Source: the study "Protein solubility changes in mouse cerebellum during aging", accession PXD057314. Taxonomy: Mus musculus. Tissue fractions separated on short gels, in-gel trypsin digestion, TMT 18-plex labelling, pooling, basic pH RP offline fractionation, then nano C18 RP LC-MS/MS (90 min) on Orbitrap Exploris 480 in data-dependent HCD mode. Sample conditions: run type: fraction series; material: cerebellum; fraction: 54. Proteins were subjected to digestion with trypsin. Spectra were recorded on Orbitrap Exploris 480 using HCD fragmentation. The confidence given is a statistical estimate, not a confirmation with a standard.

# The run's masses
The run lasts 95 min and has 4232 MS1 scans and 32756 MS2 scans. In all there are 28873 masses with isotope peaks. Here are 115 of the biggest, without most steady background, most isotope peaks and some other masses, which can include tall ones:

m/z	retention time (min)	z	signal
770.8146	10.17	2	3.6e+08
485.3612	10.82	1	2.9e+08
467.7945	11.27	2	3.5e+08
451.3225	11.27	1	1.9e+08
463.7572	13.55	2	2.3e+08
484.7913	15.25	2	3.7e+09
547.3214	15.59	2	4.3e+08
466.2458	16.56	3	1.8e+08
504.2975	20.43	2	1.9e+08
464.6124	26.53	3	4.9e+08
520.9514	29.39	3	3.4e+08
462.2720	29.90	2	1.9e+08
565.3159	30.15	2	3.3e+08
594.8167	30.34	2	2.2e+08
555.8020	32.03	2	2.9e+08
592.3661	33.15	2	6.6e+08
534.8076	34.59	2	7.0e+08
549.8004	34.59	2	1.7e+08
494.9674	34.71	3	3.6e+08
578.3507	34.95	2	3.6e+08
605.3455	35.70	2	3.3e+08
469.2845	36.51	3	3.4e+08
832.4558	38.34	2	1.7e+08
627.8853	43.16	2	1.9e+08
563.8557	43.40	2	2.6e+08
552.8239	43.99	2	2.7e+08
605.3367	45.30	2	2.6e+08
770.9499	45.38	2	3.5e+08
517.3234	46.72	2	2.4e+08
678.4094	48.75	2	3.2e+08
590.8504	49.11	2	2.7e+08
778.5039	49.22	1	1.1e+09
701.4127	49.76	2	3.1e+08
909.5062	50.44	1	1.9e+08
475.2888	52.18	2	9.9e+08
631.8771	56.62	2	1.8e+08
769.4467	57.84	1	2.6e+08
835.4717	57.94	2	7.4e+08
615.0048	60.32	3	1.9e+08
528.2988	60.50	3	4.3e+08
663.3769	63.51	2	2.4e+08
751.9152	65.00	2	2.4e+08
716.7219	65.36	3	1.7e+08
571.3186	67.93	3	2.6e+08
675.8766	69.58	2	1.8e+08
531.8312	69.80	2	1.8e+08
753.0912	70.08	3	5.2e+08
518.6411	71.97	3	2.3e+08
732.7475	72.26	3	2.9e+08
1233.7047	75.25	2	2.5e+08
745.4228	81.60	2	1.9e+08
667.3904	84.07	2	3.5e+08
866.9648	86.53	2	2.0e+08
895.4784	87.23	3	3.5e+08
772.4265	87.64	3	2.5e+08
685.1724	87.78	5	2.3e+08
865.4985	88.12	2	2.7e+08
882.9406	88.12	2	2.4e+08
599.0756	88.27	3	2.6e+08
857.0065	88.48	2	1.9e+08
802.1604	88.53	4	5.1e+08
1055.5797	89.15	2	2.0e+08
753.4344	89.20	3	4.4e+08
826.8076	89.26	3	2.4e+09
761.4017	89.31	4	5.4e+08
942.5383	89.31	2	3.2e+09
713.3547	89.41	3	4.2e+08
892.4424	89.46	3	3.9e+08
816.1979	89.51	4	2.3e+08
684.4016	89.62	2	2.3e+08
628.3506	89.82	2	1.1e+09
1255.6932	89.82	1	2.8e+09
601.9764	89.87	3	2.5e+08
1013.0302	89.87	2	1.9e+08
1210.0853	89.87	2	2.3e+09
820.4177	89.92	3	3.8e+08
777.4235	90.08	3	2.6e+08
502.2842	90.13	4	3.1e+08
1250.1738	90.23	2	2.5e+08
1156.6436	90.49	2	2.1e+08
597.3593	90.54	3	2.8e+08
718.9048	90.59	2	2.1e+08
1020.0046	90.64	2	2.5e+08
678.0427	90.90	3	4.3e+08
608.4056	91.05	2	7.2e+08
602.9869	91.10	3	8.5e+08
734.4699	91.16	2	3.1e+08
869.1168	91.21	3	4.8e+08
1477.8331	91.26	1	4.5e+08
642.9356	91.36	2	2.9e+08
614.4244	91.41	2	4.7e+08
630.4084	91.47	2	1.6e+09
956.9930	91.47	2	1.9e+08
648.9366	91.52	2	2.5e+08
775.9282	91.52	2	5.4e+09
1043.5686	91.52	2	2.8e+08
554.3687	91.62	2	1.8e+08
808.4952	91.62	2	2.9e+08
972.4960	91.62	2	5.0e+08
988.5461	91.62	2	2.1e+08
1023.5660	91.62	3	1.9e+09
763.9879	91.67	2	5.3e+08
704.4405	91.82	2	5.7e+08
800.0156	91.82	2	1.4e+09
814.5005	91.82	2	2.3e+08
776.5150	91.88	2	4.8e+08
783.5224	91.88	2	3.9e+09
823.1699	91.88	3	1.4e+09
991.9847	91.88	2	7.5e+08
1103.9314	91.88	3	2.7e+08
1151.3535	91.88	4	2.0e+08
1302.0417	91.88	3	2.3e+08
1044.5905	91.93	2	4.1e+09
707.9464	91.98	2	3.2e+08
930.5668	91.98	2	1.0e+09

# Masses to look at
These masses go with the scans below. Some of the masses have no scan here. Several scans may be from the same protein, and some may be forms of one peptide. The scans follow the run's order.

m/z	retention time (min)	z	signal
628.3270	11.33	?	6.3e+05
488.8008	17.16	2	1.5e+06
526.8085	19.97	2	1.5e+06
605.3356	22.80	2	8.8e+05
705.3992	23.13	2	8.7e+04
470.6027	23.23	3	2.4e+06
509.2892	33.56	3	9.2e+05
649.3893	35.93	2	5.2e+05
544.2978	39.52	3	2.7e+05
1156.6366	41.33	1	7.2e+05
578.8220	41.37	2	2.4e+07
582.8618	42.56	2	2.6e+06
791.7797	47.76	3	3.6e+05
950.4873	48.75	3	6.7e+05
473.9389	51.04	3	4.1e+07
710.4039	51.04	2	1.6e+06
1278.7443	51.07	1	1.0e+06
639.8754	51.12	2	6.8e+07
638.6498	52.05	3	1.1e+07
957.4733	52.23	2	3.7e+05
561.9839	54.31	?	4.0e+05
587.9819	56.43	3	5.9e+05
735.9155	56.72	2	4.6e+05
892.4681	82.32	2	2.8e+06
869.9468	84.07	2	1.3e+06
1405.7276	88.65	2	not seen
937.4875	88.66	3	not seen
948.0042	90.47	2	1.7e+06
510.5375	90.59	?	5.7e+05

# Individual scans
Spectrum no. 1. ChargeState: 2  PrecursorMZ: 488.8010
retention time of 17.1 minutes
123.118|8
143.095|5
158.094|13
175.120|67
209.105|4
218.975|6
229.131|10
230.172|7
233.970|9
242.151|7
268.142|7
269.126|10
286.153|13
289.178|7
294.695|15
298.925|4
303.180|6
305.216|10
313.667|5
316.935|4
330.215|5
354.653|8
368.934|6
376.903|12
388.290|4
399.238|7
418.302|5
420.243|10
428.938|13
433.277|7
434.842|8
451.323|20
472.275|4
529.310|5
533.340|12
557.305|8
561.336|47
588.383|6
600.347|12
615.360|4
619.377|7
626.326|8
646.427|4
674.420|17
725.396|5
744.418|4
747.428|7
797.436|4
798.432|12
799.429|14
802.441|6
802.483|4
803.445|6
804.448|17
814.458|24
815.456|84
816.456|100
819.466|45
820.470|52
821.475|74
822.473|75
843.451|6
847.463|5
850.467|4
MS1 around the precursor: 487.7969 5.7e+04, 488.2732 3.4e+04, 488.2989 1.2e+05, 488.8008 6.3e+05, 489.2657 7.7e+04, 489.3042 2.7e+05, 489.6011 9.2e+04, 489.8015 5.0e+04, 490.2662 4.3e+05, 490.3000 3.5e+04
Candidate peptides:
* [TMTpro]-GAGALQR (0.95)
Fragment annotation:
158.094  y_1-NH3
175.120  y_1
286.153  y_2-NH3
303.180  y_2
305.216  cleaved tag
399.238  y_3-NH3
433.277  b_2
533.340  a_4
561.336  b_4
615.360  y_6
646.427  a_5
674.420  b_5
802.483  b_6

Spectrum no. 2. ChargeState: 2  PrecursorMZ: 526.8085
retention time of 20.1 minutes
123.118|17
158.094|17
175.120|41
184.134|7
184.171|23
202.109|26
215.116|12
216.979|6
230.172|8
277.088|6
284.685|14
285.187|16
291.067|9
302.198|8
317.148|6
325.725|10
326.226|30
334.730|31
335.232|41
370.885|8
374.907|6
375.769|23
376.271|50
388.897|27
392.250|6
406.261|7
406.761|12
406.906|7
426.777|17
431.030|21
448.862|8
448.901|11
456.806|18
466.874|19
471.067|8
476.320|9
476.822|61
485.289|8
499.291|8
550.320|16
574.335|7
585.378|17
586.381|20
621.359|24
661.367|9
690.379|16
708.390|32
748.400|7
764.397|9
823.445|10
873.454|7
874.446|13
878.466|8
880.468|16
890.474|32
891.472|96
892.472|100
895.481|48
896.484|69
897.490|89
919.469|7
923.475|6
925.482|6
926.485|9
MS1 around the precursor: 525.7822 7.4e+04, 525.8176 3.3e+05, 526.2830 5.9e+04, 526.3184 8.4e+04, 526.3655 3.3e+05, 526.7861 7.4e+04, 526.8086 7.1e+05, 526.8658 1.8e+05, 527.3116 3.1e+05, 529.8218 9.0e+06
Candidate peptides:
* [TMTpro]-SSAASLGR (0.90)
Fragment annotation:
158.094  y_1-NH3
175.120  y_1
215.116  y_2-NH3
392.250  b_1
485.289  y_5-H2O
550.320  b_3
574.335  y_6
621.359  b_4
661.367  y_7
690.379  b_5-H2O
708.390  b_5

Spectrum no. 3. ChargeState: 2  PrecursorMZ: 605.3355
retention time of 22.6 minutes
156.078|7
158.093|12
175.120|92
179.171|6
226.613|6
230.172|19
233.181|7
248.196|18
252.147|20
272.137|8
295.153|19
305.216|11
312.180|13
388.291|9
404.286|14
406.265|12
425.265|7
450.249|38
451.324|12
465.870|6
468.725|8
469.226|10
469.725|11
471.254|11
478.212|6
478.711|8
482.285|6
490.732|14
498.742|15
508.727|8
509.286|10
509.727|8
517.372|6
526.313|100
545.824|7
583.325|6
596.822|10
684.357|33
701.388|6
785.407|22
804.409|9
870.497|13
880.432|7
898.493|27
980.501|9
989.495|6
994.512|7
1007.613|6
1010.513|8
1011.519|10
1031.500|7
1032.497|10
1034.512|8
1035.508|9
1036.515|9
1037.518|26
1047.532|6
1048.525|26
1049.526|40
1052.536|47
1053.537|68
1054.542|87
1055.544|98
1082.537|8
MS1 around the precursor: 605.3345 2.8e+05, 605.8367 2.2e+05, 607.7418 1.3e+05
Candidate peptides:
* [TMTpro]-TYDTLHR (0.99)
Fragment annotation:
158.093  y_1-NH3
175.120  y_1
295.153  y_2-NH3
305.216  cleaved tag
312.180  y_2
406.265  b_1
425.265  y_3
509.286  y_4-NH3
526.313  y_4
596.822  parent-NH3^2
684.357  b_3
785.407  b_4
804.409  y_6
870.497  a_5
898.493  b_5

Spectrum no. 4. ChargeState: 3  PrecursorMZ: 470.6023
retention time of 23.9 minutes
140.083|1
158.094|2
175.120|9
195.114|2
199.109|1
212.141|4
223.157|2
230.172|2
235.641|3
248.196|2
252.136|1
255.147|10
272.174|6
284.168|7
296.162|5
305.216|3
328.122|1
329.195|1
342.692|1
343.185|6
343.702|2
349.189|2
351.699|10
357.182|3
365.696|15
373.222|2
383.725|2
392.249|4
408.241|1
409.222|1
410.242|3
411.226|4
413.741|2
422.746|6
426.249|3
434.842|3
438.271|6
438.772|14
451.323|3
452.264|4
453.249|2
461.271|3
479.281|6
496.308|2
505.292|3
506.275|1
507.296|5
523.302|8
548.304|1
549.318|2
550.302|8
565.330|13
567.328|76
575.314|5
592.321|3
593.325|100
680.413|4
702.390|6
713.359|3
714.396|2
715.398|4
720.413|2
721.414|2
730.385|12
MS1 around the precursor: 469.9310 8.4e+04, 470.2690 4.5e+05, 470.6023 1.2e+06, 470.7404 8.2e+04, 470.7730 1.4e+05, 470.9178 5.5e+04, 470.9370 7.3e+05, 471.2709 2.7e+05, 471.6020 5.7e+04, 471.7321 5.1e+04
Candidate peptides:
* [TMTpro]-SSNHLPPTPR (0.99)
Fragment annotation:
158.094  y_1-NH3
175.120  y_1
195.114  int(PP)
199.109  int(PT)
235.641  y_4^2
255.147  y_2-NH3
272.174  y_2
284.168  y_5^2
296.162  int(PPT)
305.216  cleaved tag
357.182  b_4-NH3^2
365.696  b_4^2
373.222  y_3
392.249  b_1
452.264  y_4-H2O
453.249  y_4-NH3
461.271  b_2-H2O
479.281  b_2
549.318  y_5-H2O
550.302  y_5-NH3
565.330  a_3
567.328  y_5
575.314  b_3-H2O
593.325  b_3
680.413  y_6
702.390  a_4
713.359  b_4-NH3
730.385  b_4

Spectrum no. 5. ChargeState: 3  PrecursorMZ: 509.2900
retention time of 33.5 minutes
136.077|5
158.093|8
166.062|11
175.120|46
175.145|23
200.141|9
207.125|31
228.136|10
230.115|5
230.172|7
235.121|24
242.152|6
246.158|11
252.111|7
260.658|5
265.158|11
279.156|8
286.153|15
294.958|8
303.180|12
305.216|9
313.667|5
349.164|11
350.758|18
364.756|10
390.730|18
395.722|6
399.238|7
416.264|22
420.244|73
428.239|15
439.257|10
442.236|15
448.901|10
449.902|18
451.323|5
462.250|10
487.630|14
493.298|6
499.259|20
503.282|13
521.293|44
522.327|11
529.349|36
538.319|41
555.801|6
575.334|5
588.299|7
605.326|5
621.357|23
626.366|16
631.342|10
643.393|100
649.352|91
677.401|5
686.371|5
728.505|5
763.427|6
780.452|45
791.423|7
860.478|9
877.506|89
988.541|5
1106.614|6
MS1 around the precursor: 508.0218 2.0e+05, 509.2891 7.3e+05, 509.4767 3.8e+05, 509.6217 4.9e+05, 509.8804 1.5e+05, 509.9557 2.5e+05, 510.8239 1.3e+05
Candidate peptides:
* [TMTpro]-DTQPHNILQR (0.99)
Fragment annotation:
158.093  y_1-NH3
175.120  y_1
200.141  int(NI-CO)
207.125  int(PH-CO)
228.136  int(NI)
230.115  int(TQ)
235.121  int(PH)
242.152  int(LQ)
252.111  int(HN)
286.153  y_2-NH3
303.180  y_2
305.216  cleaved tag
349.164  int(PHN)
390.730  y_6^2
399.238  y_3-NH3
416.264  y_3
420.244  b_1
439.257  y_7^2
442.236  b_5^2
462.250  int(PHNI)
493.298  a_2
499.259  b_6^2
503.282  y_8^2
521.293  b_2
529.349  y_4
555.801  b_7^2
575.334  int(PHNIL)
621.357  a_3
626.366  y_5-NH3
631.342  b_3-H2O
643.393  y_5
649.352  b_3
763.427  y_6-NH3
780.452  y_6
860.478  y_7-NH3
877.506  y_7
988.541  y_8-NH3
1106.614  y_9

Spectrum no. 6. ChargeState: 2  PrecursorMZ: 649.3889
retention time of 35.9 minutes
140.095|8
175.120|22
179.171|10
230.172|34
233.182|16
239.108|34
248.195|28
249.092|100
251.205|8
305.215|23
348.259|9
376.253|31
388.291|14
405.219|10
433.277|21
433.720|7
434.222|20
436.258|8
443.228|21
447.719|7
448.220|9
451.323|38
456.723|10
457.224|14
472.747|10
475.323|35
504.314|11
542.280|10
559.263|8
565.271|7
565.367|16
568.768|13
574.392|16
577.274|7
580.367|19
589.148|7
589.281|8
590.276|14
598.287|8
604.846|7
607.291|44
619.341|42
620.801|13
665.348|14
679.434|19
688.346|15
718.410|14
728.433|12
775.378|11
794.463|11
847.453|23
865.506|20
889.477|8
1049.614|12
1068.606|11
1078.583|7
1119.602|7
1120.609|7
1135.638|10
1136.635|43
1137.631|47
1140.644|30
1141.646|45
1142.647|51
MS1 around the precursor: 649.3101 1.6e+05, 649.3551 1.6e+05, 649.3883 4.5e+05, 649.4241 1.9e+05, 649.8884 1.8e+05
Candidate peptides:
* [TMTpro]-AGADVEK[TMTpro] (0.99)
Fragment annotation:
305.215  cleaved tag
348.259  a_1
376.253  b_1
433.277  b_2
451.323  y_1
504.314  b_3
580.367  y_2
619.341  b_4
679.434  y_3
718.410  b_5
794.463  y_4
847.453  b_6
865.506  y_5

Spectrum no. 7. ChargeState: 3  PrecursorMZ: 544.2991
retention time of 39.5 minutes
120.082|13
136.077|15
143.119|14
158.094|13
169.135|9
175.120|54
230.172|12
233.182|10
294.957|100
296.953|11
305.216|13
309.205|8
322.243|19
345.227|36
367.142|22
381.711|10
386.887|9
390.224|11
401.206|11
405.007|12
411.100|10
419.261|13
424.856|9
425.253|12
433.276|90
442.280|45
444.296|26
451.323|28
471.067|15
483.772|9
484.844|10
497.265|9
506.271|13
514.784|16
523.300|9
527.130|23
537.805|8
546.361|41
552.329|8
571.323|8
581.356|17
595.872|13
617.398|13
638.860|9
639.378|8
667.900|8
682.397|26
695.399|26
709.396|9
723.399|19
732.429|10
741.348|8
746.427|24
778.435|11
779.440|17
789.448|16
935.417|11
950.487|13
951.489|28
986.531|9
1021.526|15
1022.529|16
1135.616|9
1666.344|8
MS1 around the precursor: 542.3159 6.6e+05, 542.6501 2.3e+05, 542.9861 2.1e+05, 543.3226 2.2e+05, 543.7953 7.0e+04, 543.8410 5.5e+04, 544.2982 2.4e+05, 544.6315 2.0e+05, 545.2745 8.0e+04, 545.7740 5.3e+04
Candidate peptides:
* [TMTpro]-QIAGDM[Oxidation]GGHVGIR (0.99)
Fragment annotation:
158.094  y_1-NH3
175.120  y_1
305.216  cleaved tag
345.227  y_3
433.276  b_1
444.296  y_4
546.361  b_2
581.356  y_5
617.398  b_3
695.399  y_7
778.435  y_8-CH4SO
789.448  b_5
950.487  y_10-CH4SO
986.531  b_8-CH4SO
1021.526  y_11-CH4SO
1022.529  y_11-CH4SO 13C

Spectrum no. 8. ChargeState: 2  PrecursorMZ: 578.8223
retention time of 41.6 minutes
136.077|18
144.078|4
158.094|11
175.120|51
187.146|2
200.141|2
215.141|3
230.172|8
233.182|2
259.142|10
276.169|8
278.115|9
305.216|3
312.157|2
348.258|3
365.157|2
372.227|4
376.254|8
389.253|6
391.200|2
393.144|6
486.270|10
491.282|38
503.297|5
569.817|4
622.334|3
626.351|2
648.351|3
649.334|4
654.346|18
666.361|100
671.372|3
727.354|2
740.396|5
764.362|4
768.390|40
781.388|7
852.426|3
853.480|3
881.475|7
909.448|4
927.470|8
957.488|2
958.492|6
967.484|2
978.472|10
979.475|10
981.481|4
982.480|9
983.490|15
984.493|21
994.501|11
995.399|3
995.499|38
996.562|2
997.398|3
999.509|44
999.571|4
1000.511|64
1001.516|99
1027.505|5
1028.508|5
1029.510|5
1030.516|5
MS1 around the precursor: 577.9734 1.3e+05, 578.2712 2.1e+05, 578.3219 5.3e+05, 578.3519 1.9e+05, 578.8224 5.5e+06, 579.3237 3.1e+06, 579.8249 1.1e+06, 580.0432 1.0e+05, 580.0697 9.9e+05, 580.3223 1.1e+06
Candidate peptides:
* [TMTpro]-ADYNLTR (0.99)
Fragment annotation:
136.077  imm. Y
158.094  y_1-NH3
175.120  y_1
187.146  int(LT-CO)
215.141  int(LT)
259.142  y_2-NH3
276.169  y_2
278.115  int(YN)
305.216  cleaved tag
348.258  a_1
372.227  y_3-NH3
376.254  b_1
389.253  y_3
391.200  y_6^2
393.144  int(DYN)
486.270  y_4-NH3
491.282  b_2
503.297  y_4
569.817  parent-H2O^2
626.351  a_3
648.351  y_5-H2O
649.334  y_5-NH3
654.346  b_3
666.361  y_5
740.396  a_4
764.362  y_6-NH3
768.390  b_4
781.388  y_6
853.480  a_5
881.475  b_5

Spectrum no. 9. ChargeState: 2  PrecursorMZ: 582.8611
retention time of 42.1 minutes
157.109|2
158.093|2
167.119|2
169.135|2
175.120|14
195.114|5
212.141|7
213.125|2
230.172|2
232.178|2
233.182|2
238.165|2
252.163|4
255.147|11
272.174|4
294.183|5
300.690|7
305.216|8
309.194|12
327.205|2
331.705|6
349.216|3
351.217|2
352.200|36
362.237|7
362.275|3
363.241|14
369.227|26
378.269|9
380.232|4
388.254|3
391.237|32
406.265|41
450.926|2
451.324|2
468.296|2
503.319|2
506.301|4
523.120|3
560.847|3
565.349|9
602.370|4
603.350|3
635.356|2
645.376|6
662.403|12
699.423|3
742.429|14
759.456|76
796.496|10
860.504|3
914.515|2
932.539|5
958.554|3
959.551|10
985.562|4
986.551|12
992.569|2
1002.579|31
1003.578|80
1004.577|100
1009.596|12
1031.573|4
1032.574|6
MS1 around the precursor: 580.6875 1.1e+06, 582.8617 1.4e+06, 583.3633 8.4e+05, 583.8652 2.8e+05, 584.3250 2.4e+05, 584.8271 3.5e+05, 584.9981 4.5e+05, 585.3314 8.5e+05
Candidate peptides:
* [TMTpro]-TPPPVPPR (0.99)
Fragment annotation:
157.109  y_1-H2O
158.093  y_1-NH3
175.120  y_1
255.147  y_2-NH3
272.174  y_2
294.183  int(PPV)
305.216  cleaved tag
331.705  y_6^2
351.217  y_3-H2O
352.200  y_3-NH3
369.227  y_3
378.269  a_1
380.232  y_7^2
391.237  int(PPPV)
406.265  b_1
468.296  y_4
503.319  b_2
565.349  y_5
645.376  y_6-NH3
662.403  y_6
742.429  y_7-NH3
759.456  y_7
796.496  b_5

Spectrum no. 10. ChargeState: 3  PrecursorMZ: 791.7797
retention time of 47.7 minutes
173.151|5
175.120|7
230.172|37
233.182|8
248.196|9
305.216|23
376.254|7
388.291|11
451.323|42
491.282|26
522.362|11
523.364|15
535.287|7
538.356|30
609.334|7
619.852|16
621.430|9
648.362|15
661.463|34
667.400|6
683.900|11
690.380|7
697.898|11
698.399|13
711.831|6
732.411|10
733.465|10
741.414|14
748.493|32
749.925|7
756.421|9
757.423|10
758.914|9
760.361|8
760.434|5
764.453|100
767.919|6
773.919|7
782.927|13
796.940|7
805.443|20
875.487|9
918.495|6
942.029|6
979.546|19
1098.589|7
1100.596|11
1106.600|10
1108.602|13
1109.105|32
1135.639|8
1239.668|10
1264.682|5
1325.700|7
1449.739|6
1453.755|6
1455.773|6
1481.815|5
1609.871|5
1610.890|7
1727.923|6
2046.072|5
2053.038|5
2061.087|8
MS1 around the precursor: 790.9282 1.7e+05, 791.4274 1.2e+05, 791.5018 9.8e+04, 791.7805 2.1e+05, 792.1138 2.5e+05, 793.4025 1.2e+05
Candidate peptides:
* [TMTpro]-ADGK[TMTpro]EEGVSQPESK[TMTpro] (0.99)
Fragment annotation:
305.216  cleaved tag
376.254  b_1
451.323  y_1
491.282  b_2
538.356  y_2
619.852  b_6^2
648.362  b_7^2
667.400  y_3
697.898  b_8^2
698.399  b_8^2 13C
732.411  b_9-H2O^2
741.414  b_9^2
764.453  y_4
805.443  b_10^2
875.487  y_5-NH3
918.495  b_12^2
942.029  y_12^2
979.546  y_6
1135.639  y_8
1264.682  y_9
1481.815  b_9
1609.871  b_10

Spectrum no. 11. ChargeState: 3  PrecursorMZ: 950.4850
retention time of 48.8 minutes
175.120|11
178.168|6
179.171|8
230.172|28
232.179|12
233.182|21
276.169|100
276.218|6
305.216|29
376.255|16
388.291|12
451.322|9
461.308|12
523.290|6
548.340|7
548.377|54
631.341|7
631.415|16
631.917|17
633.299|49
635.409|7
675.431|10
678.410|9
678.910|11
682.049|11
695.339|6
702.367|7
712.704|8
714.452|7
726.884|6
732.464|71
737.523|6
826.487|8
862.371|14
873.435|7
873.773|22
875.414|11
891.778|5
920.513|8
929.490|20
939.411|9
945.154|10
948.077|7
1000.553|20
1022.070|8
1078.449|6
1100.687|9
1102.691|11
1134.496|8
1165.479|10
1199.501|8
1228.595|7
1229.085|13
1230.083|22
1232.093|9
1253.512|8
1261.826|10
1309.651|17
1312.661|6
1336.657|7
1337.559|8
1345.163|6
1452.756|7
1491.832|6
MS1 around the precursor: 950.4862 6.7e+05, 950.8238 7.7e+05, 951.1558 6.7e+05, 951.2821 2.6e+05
Candidate peptides:
* [TMTpro]-AM[Oxidation]GDEDSGDSDTSPK[TMTpro]PSPK[TMTpro] (0.99)
Fragment annotation:
305.216  cleaved tag
376.255  b_1
451.322  y_1
523.290  b_2
548.377  y_2
631.341  b_4-CH4SO
631.415  y_6^2
631.917  y_6^2 13C
635.409  y_3
695.339  b_4
714.452  y_4-H2O
732.464  y_4
826.487  y_10^2
875.414  b_6-CH4SO
939.411  b_6
1134.496  b_9-CH4SO
1228.595  y_18-H2O^2
1229.085  y_18-NH3^2
1261.826  y_6

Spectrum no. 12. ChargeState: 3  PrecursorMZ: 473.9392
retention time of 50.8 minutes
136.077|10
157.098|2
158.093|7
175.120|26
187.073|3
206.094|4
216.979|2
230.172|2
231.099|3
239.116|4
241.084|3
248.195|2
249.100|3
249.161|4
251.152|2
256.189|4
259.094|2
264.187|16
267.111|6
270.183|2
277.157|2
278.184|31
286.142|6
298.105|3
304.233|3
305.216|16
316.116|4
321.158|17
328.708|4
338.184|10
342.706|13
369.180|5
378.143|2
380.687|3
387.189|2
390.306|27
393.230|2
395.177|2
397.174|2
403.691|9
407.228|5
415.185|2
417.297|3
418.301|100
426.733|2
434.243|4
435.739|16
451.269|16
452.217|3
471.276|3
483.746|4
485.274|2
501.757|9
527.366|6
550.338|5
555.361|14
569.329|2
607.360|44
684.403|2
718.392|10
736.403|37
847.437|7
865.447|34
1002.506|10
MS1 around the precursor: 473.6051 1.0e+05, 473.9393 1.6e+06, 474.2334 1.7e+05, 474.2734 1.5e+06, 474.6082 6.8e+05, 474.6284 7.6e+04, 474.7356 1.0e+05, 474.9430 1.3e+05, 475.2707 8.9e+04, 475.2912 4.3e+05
Candidate peptides:
* [TMTpro]-LHEEGVIYR (0.99)
Fragment annotation:
136.077  imm. Y
157.098  int(GV)
158.093  y_1-NH3
175.120  y_1
187.073  int(EG)
231.099  int(EE-CO)
239.116  int(HE-CO)
241.084  int(EE-H2O)
249.100  int(HE-H2O)
249.161  int(IY-CO)
259.094  int(EE)
267.111  int(HE)
270.183  int(GVI)
277.157  int(IY)
278.184  b_2^2
286.142  int(EGV)
298.105  int(EEG-H2O)
305.216  cleaved tag
316.116  int(EEG)
321.158  y_2-NH3
338.184  y_2
342.706  b_3^2
390.306  a_1
407.228  b_4^2
415.185  int(EEGV)
418.301  b_1
426.733  b_5-H2O^2
434.243  y_3-NH3
435.739  b_5^2
451.269  y_3
485.274  b_6^2
501.757  y_8^2
527.366  a_2
550.338  y_4
555.361  b_2
607.360  y_5
684.403  b_3
718.392  y_6-H2O
736.403  y_6
847.437  y_7-H2O
865.447  y_7
1002.506  y_8

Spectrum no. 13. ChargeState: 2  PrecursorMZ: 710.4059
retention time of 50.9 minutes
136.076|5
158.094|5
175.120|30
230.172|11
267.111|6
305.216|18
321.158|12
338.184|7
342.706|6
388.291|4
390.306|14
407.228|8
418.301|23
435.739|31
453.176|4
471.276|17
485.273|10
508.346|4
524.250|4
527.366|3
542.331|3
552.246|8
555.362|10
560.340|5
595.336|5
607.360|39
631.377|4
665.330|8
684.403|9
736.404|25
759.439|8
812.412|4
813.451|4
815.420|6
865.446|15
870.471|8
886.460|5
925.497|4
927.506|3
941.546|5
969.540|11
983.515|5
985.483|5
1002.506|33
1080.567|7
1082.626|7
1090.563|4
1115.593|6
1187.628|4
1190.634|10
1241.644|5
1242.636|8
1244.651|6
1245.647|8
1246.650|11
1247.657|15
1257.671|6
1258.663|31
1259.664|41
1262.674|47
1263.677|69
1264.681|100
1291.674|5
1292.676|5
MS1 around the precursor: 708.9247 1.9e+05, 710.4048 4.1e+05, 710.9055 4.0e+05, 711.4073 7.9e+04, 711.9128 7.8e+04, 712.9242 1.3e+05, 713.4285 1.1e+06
Same neutral mass as scan 12, at another charge and at about the same time. Shared peaks include scan 12's b_5^2, b_6^2, y_1, y_2, y_5, y_6, y_7 and y_8.
Candidate peptides:
* [TMTpro]-LHEEGVIYR (0.99)
Fragment annotation:
136.076  imm. Y
158.094  y_1-NH3
175.120  y_1
305.216  cleaved tag
321.158  y_2-NH3
338.184  y_2
390.306  a_1
407.228  b_4^2
418.301  b_1
435.739  b_5^2
453.176  int(HEEG)
485.273  b_6^2
527.366  a_2
555.362  b_2
607.360  y_5
684.403  b_3
736.404  y_6
813.451  b_4
865.446  y_7
870.471  b_5
941.546  a_6
969.540  b_6
985.483  y_8-NH3
1002.506  y_8
1082.626  b_7

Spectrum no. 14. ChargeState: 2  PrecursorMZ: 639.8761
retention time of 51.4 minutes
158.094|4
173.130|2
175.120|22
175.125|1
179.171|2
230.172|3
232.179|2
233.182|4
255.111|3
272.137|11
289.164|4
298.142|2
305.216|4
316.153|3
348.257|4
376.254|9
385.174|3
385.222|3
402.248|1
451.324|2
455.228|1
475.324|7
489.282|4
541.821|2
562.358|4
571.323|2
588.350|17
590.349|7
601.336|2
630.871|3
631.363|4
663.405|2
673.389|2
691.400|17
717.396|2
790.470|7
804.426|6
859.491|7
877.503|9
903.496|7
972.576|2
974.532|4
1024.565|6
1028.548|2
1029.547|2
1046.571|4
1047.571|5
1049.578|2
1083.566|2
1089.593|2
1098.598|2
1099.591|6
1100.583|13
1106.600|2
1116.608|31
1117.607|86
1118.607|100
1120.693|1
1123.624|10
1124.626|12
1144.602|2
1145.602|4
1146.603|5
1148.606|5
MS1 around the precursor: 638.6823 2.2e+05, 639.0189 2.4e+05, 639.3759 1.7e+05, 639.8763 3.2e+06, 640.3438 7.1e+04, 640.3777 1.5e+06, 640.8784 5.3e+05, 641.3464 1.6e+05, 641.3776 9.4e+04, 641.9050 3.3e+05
Candidate peptides:
* [TMTpro]-AVSEVSINR (0.99)
Fragment annotation:
158.094  y_1-NH3
175.120  y_1
272.137  y_2-NH3
289.164  y_2
298.142  int(VSE-H2O)
305.216  cleaved tag
316.153  int(VSE)
348.257  a_1
376.254  b_1
385.222  y_3-NH3
402.248  y_3
475.324  b_2
489.282  y_4
562.358  b_3
571.323  y_5-NH3
588.350  y_5
630.871  parent-H2O^2
631.363  parent-NH3^2
663.405  a_4
673.389  b_4-H2O
691.400  b_4
717.396  y_6
790.470  b_5
804.426  y_7
859.491  b_6-H2O
877.503  b_6
903.496  y_8
972.576  b_7-H2O

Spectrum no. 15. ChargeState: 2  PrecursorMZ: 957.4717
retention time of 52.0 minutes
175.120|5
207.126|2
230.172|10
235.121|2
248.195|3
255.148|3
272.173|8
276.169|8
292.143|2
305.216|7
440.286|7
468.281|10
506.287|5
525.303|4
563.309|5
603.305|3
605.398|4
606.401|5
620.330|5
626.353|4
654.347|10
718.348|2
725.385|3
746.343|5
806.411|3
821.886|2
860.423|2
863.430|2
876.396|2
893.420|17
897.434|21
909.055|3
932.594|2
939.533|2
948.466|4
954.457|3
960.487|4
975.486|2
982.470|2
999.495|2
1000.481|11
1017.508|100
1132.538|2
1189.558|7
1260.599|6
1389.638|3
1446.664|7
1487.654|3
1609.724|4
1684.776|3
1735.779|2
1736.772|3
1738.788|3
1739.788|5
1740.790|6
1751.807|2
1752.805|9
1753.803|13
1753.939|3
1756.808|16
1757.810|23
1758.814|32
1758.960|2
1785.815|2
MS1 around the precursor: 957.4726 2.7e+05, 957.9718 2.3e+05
Candidate peptides:
* [TMTpro]-YGEAGDGPGWGGPHPR (0.99)
Fragment annotation:
175.120  y_1
207.126  int(PH-CO)
235.121  int(PH)
255.148  y_2-NH3
272.173  y_2
292.143  int(GPH)
305.216  cleaved tag
440.286  a_1
468.281  b_1
506.287  y_4
525.303  b_2
563.309  y_5
603.305  y_6-NH3
620.330  y_6
626.353  a_3
654.347  b_3
725.385  b_4
806.411  y_7
821.886  b_14^2
863.430  y_8
897.434  b_6
948.466  parent-H2O^2
954.457  b_7
960.487  y_9
1000.481  y_10-NH3
1017.508  y_10
1132.538  y_11
1189.558  y_12
1260.599  y_13
1389.638  y_14
1446.664  y_15

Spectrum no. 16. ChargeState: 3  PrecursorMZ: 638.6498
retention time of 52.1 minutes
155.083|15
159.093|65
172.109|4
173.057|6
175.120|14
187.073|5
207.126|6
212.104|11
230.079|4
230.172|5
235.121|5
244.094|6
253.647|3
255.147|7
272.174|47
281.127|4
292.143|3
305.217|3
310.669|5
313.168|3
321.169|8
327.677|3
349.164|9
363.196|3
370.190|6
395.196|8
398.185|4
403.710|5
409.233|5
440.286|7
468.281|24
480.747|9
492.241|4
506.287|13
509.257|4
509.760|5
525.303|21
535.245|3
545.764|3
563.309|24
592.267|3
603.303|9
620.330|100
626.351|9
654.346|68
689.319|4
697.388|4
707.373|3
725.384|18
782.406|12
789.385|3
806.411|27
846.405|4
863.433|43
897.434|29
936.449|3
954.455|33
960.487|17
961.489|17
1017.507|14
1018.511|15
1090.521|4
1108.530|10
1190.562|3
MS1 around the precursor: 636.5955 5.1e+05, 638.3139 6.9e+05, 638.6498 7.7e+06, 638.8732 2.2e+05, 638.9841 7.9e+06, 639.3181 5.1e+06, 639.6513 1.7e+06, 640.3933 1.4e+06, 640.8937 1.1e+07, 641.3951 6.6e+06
Same neutral mass as scan 15, in a different charge state and at about the same time. Shared peaks include that scan's y_2, y_4, y_5, y_6, y_7, y_8, y_9 and y_10.
Candidate peptides:
* [TMTpro]-YGEAGDGPGWGGPHPR (0.99)
Fragment annotation:
155.083  int(GP)
159.093  imm. W
173.057  int(GD)
175.120  y_1
187.073  int(GE)
207.126  int(PH-CO)
212.104  int(GPG)
230.079  int(GDG)
235.121  int(PH)
244.094  int(AGD)
253.647  y_4^2
255.147  y_2-NH3
272.174  y_2
292.143  int(GPH)
305.217  cleaved tag
310.669  y_6^2
349.164  int(GGPH)
395.196  y_7-NH3^2
398.185  int(GPGW)
403.710  y_7^2
409.233  y_3
440.286  a_1
468.281  b_1
480.747  y_9^2
506.287  y_4
509.257  y_10^2
509.760  y_10^2 13C
525.303  b_2
563.309  y_5
603.303  y_6-NH3
620.330  y_6
626.351  a_3
654.346  b_3
697.388  a_4
707.373  b_4-H2O
725.384  b_4
782.406  b_5
789.385  y_7-NH3
806.411  y_7
846.405  y_8-NH3
863.433  y_8
897.434  b_6
936.449  b_7-H2O
954.455  b_7
960.487  y_9
961.489  y_9 13C
1017.507  y_10
1018.511  y_10 13C
1090.521  b_9-H2O
1108.530  b_9

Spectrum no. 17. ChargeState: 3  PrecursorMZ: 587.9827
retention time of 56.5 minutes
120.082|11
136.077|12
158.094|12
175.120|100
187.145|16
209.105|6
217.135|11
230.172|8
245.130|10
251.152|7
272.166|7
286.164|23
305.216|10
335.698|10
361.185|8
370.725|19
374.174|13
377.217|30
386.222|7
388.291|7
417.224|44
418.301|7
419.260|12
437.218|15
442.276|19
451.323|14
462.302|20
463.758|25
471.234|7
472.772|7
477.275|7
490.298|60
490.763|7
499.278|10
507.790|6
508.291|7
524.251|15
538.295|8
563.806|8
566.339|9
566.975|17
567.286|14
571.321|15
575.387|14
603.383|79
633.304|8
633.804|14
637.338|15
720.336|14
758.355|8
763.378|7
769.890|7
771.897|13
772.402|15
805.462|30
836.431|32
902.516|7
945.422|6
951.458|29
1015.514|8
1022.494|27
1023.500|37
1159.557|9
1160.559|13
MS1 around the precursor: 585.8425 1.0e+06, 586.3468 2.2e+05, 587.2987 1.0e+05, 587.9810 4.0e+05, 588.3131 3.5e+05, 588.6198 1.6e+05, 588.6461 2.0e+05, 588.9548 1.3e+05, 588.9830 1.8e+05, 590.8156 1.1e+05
Candidate peptides:
* [TMTpro]-GGALHADAQLYADR (0.99)
Fragment annotation:
136.077  imm. Y
158.094  y_1-NH3
175.120  y_1
209.105  int(HA)
251.152  int(LH)
305.216  cleaved tag
361.185  y_3
370.725  b_5^2
419.260  b_2
437.218  int(LHAD)
462.302  a_3
463.758  b_7^2
490.298  b_3
499.278  b_8^2
524.251  y_4
575.387  a_4
603.383  b_4
637.338  y_5
836.431  y_7
951.458  y_8
1022.494  y_9
1159.557  y_10
1160.559  y_10 13C

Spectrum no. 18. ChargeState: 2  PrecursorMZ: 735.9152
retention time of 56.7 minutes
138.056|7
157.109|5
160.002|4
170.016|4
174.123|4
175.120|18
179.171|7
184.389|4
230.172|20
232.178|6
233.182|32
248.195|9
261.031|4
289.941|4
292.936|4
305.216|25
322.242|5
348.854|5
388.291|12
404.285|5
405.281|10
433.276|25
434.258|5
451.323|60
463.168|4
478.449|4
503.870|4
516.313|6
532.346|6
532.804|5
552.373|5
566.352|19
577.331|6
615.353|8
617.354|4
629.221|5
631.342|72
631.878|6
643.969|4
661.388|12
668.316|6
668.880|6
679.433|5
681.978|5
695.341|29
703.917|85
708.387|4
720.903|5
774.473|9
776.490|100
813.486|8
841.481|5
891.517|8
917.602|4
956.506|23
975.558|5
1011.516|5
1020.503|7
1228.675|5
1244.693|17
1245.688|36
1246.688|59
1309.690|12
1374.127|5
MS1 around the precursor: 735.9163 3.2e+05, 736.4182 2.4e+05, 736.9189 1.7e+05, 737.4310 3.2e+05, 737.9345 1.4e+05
Candidate peptides:
* [TMTpro]-QM[Oxidation]DPLDK[TMTpro] (0.99)
Fragment annotation:
305.216  cleaved tag
405.281  a_1
433.276  b_1
451.323  y_1
516.313  b_2-CH4SO
566.352  y_2
631.342  b_3-CH4SO
679.433  y_3
695.341  b_3
703.917  parent-CH4SO^2
776.490  y_4
841.481  b_5-CH4SO
891.517  y_5
956.506  b_6-CH4SO
1020.503  b_6

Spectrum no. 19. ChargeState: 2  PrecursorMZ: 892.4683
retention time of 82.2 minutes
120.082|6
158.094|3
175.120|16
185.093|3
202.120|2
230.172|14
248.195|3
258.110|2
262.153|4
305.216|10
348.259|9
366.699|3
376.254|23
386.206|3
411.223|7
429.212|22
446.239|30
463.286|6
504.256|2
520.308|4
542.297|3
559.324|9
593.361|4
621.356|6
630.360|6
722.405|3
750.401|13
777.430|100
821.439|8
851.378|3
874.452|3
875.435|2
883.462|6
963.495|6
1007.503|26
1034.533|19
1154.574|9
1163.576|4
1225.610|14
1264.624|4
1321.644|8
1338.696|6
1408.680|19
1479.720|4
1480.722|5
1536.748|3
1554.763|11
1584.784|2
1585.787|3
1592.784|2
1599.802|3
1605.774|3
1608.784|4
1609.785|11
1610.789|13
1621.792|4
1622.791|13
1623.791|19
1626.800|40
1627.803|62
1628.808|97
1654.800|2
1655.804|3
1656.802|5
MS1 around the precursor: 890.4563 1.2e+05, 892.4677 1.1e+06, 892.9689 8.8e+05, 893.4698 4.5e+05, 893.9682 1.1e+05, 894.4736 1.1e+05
Candidate peptides:
* [TMTpro]-ASGTEAADFALPSSR (0.99)
Fragment annotation:
120.082  imm. F
158.094  y_1-NH3
175.120  y_1
185.093  int(PS)
258.110  int(AAD)
262.153  y_2
305.216  cleaved tag
348.259  a_1
376.254  b_1
429.212  y_4-NH3
446.239  y_4
463.286  b_2
520.308  b_3
542.297  y_5-NH3
559.324  y_5
593.361  a_4
621.356  b_4
630.360  y_6
722.405  a_5
750.401  b_5
777.430  y_7
821.439  b_6
875.435  y_8-NH3
883.462  parent-H2O^2
963.495  y_9
1007.503  b_8
1034.533  y_10
1154.574  b_9
1163.576  y_11
1225.610  b_10
1264.624  y_12
1321.644  y_13
1338.696  b_11
1408.680  y_14

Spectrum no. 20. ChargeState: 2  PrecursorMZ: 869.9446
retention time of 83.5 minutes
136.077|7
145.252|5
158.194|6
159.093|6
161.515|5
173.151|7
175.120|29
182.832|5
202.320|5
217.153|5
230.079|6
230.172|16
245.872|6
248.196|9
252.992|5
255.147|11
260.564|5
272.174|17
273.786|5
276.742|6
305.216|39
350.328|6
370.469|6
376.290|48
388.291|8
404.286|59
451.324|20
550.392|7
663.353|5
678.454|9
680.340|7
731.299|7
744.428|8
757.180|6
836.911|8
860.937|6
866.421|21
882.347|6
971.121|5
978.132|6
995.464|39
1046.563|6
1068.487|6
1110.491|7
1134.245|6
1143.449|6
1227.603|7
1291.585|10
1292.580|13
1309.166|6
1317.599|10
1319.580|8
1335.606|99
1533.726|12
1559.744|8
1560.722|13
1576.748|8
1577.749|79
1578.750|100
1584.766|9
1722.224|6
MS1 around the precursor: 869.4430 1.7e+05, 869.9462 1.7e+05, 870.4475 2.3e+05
Candidate peptides:
* [TMTpro]-VPQDEWSGYTPR (0.99)
Fragment annotation:
136.077  imm. Y
159.093  imm. W
175.120  y_1
255.147  y_2-NH3
272.174  y_2
305.216  cleaved tag
376.290  a_1
404.286  b_1
680.340  y_6
744.428  b_4
860.937  parent-H2O^2
866.421  y_7
995.464  y_8
1110.491  y_9
1317.599  y_11-H2O
1335.606  y_11

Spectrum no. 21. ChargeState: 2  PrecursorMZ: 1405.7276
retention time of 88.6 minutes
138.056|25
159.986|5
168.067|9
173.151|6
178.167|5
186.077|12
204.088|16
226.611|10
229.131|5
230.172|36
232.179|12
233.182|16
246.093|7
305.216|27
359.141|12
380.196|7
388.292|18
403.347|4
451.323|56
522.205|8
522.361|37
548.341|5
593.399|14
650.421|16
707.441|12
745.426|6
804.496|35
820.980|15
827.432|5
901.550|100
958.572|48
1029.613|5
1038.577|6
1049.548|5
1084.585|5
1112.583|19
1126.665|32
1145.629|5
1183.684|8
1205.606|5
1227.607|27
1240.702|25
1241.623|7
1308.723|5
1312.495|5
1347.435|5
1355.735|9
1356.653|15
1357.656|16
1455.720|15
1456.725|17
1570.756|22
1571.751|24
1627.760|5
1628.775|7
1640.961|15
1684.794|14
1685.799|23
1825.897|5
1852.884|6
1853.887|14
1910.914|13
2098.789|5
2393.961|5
Candidate peptides:
* [Acetyl]-AMNYSAK[TMTpro]DEVDGGPAGPPGGAAK[TMTpro] (0.99)
Fragment annotation:
246.093  int(MN)
305.216  cleaved tag
359.141  b_3
380.196  int(PPGGA)
451.323  y_1
522.205  b_4
522.361  y_2
548.341  int(K[TMTpro]D)
593.399  y_3
650.421  y_4
707.441  y_5
804.496  y_6
901.550  y_7
958.572  y_8
1029.613  y_9
1084.585  a_7
1112.583  b_7
1126.665  y_10
1183.684  y_11
1227.607  b_8
1240.702  y_12
1355.735  y_13
1356.653  b_9
1357.656  b_9 13C
1455.720  b_10
1456.725  b_10 13C
1570.756  b_11
1571.751  b_11 13C
1627.760  b_12
1628.775  b_12 13C
1684.794  b_13
1685.799  b_13 13C
1852.884  b_15

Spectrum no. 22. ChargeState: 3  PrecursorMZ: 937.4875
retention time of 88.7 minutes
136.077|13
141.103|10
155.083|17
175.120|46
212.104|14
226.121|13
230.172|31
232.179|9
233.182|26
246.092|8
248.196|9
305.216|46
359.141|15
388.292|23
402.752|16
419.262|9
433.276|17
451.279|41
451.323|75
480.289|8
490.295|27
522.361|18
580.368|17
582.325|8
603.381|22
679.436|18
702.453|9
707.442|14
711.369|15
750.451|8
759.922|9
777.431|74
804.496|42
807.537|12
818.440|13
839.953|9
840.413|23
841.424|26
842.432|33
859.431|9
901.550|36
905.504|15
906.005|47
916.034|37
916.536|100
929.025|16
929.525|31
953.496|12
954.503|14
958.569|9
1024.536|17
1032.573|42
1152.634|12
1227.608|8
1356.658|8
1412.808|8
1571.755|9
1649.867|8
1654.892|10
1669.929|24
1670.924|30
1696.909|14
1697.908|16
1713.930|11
Same neutral mass as scan 21, in a different charge state and at about the same time. Recurring here: that scan's b_8, b_9, y_1, y_2, y_5, y_6, y_7 and y_8.
Candidate peptides:
* [Acetyl]-AMNYSAK[TMTpro]DEVDGGPAGPPGGAAK[TMTpro] (0.90)
Fragment annotation:
136.077  imm. Y
212.104  int(GGP)
226.121  int(GPA)
305.216  cleaved tag
359.141  b_3
402.752  y_6^2
451.279  y_7^2
451.323  y_1
522.361  y_2
707.442  y_5
804.496  y_6
841.424  y_16-NH3^2
901.550  y_7
958.569  y_8
1227.608  b_8
1356.658  b_9

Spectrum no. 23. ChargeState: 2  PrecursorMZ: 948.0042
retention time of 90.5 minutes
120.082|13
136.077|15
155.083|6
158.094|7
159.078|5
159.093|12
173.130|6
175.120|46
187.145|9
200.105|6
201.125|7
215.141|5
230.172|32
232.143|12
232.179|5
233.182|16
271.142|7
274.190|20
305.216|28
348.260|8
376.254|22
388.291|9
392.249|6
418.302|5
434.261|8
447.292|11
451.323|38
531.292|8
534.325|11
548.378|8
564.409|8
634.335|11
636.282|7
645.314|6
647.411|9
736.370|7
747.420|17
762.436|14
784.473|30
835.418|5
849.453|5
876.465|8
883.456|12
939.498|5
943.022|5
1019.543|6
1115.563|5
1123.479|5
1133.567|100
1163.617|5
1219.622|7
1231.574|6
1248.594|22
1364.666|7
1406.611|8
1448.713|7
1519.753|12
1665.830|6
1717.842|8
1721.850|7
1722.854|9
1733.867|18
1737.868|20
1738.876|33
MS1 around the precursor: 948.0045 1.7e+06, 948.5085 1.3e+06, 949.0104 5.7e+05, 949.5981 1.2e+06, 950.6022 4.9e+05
Candidate peptides:
* [TMTpro]-AASLDGAEEALWTTR (0.99)
Fragment annotation:
158.094  y_1-NH3
159.078  int(AS)
159.093  imm. W
173.130  int(SL-CO)
175.120  y_1
201.125  int(SL)
305.216  cleaved tag
348.260  a_1
376.254  b_1
447.292  b_2
534.325  b_3
647.411  b_4
747.420  y_6
762.436  b_5
876.465  y_7
1019.543  b_8
1115.563  y_10-H2O
1133.567  y_10
1219.622  b_10
1231.574  y_11-NH3
1248.594  y_11
1448.713  y_13
1519.753  y_14
Probably mixed in: [TMTpro]-SYQAEHGPDFPWSVGEDMSADGR/3 at m/z 948.10, with y_2 232.143, y_6 636.282, b_5 883.456, y_11 1123.479, y_13 1406.611

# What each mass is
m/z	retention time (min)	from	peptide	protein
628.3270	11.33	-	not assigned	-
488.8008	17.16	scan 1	[TMTpro]-GAGALQR	Agap2
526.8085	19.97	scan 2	[TMTpro]-SSAASLGR	Agap2
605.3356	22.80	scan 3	[TMTpro]-TYDTLHR	Cadps2
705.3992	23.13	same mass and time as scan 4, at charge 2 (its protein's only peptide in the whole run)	[TMTpro]-SSNHLPPTPR	Caskin1 (rests on one peptide)
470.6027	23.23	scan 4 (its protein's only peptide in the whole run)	[TMTpro]-SSNHLPPTPR	Caskin1 (rests on one peptide)
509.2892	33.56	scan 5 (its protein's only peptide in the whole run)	[TMTpro]-DTQPHNILQR	Nrip3 (rests on one peptide)
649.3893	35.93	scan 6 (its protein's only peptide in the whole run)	[TMTpro]-AGADVEK[TMTpro]	Uroc1 (rests on one peptide)
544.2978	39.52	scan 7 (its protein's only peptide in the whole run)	[TMTpro]-QIAGDM[Oxidation]GGHVGIR	Tmem132a (rests on one peptide)
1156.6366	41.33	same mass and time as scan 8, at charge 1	[TMTpro]-ADYNLTR	Vars1
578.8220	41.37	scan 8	[TMTpro]-ADYNLTR	Vars1
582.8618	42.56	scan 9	[TMTpro]-TPPPVPPR	Dlgap1 (or a close relative)
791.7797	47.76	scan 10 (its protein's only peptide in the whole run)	[TMTpro]-ADGK[TMTpro]EEGVSQPESK[TMTpro]	Arid1b (rests on one peptide)
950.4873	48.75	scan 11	[TMTpro]-AM[Oxidation]GDEDSGDSDTSPK[TMTpro]PSPK[TMTpro]	Dlgap1
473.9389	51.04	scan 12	[TMTpro]-LHEEGVIYR	Vars1
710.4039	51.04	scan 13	[TMTpro]-LHEEGVIYR	Vars1
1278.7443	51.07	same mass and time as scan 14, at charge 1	[TMTpro]-AVSEVSINR	Dlgap1
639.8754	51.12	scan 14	[TMTpro]-AVSEVSINR	Dlgap1
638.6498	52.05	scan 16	[TMTpro]-YGEAGDGPGWGGPHPR	Vars1
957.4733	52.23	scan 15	[TMTpro]-YGEAGDGPGWGGPHPR	Vars1
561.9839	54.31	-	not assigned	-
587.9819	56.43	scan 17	[TMTpro]-GGALHADAQLYADR	Cadps2
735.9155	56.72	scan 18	[TMTpro]-QM[Oxidation]DPLDK[TMTpro]	Dlgap1
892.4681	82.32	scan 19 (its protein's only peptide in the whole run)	[TMTpro]-ASGTEAADFALPSSR	Tp53bp1 (rests on one peptide)
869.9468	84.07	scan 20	[TMTpro]-VPQDEWSGYTPR	Dlgap1
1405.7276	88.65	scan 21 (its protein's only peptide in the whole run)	[Acetyl]-AMNYSAK[TMTpro]DEVDGGPAGPPGGAAK[TMTpro]	Tmem30a (rests on one peptide)
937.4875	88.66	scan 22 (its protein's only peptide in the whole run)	[Acetyl]-AMNYSAK[TMTpro]DEVDGGPAGPPGGAAK[TMTpro]	Tmem30a (rests on one peptide)
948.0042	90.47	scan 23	[TMTpro]-AASLDGAEEALWTTR	Acsbg1
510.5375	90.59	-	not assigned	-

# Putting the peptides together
- Scans 1 and 2: 2 peptides of Arf-GAP with GTPase, ANK repeat and PH domain-containing protein 2 (Agap2, Q3UHD9). These scans cover residues 4-10 and 1171-1178 of its 1186 residues.
- Scans 3 and 17: 2 peptides of Calcium-dependent secretion activator 2 (Cadps2, Q8BYR5). These scans cover residues 612-625 and 1260-1266 of its 1297 residues.
- Scans 8, 12, 13, 15 and 16: 3 peptides of Valine--tRNA ligase (Vars1, Q9Z1Q9). These scans cover residues 24-39, 461-469 and 1122-1128 of its 1263 residues.
- Scans 9, 11, 14, 18 and 20: 5 peptides of Disks large-associated protein 1 (Dlgap1, Q9D415). These scans cover residues 326-337, 356-374, 416-424, 557-564 and 916-922 of its 992 residues. 1 of the peptides could also come from a close relative.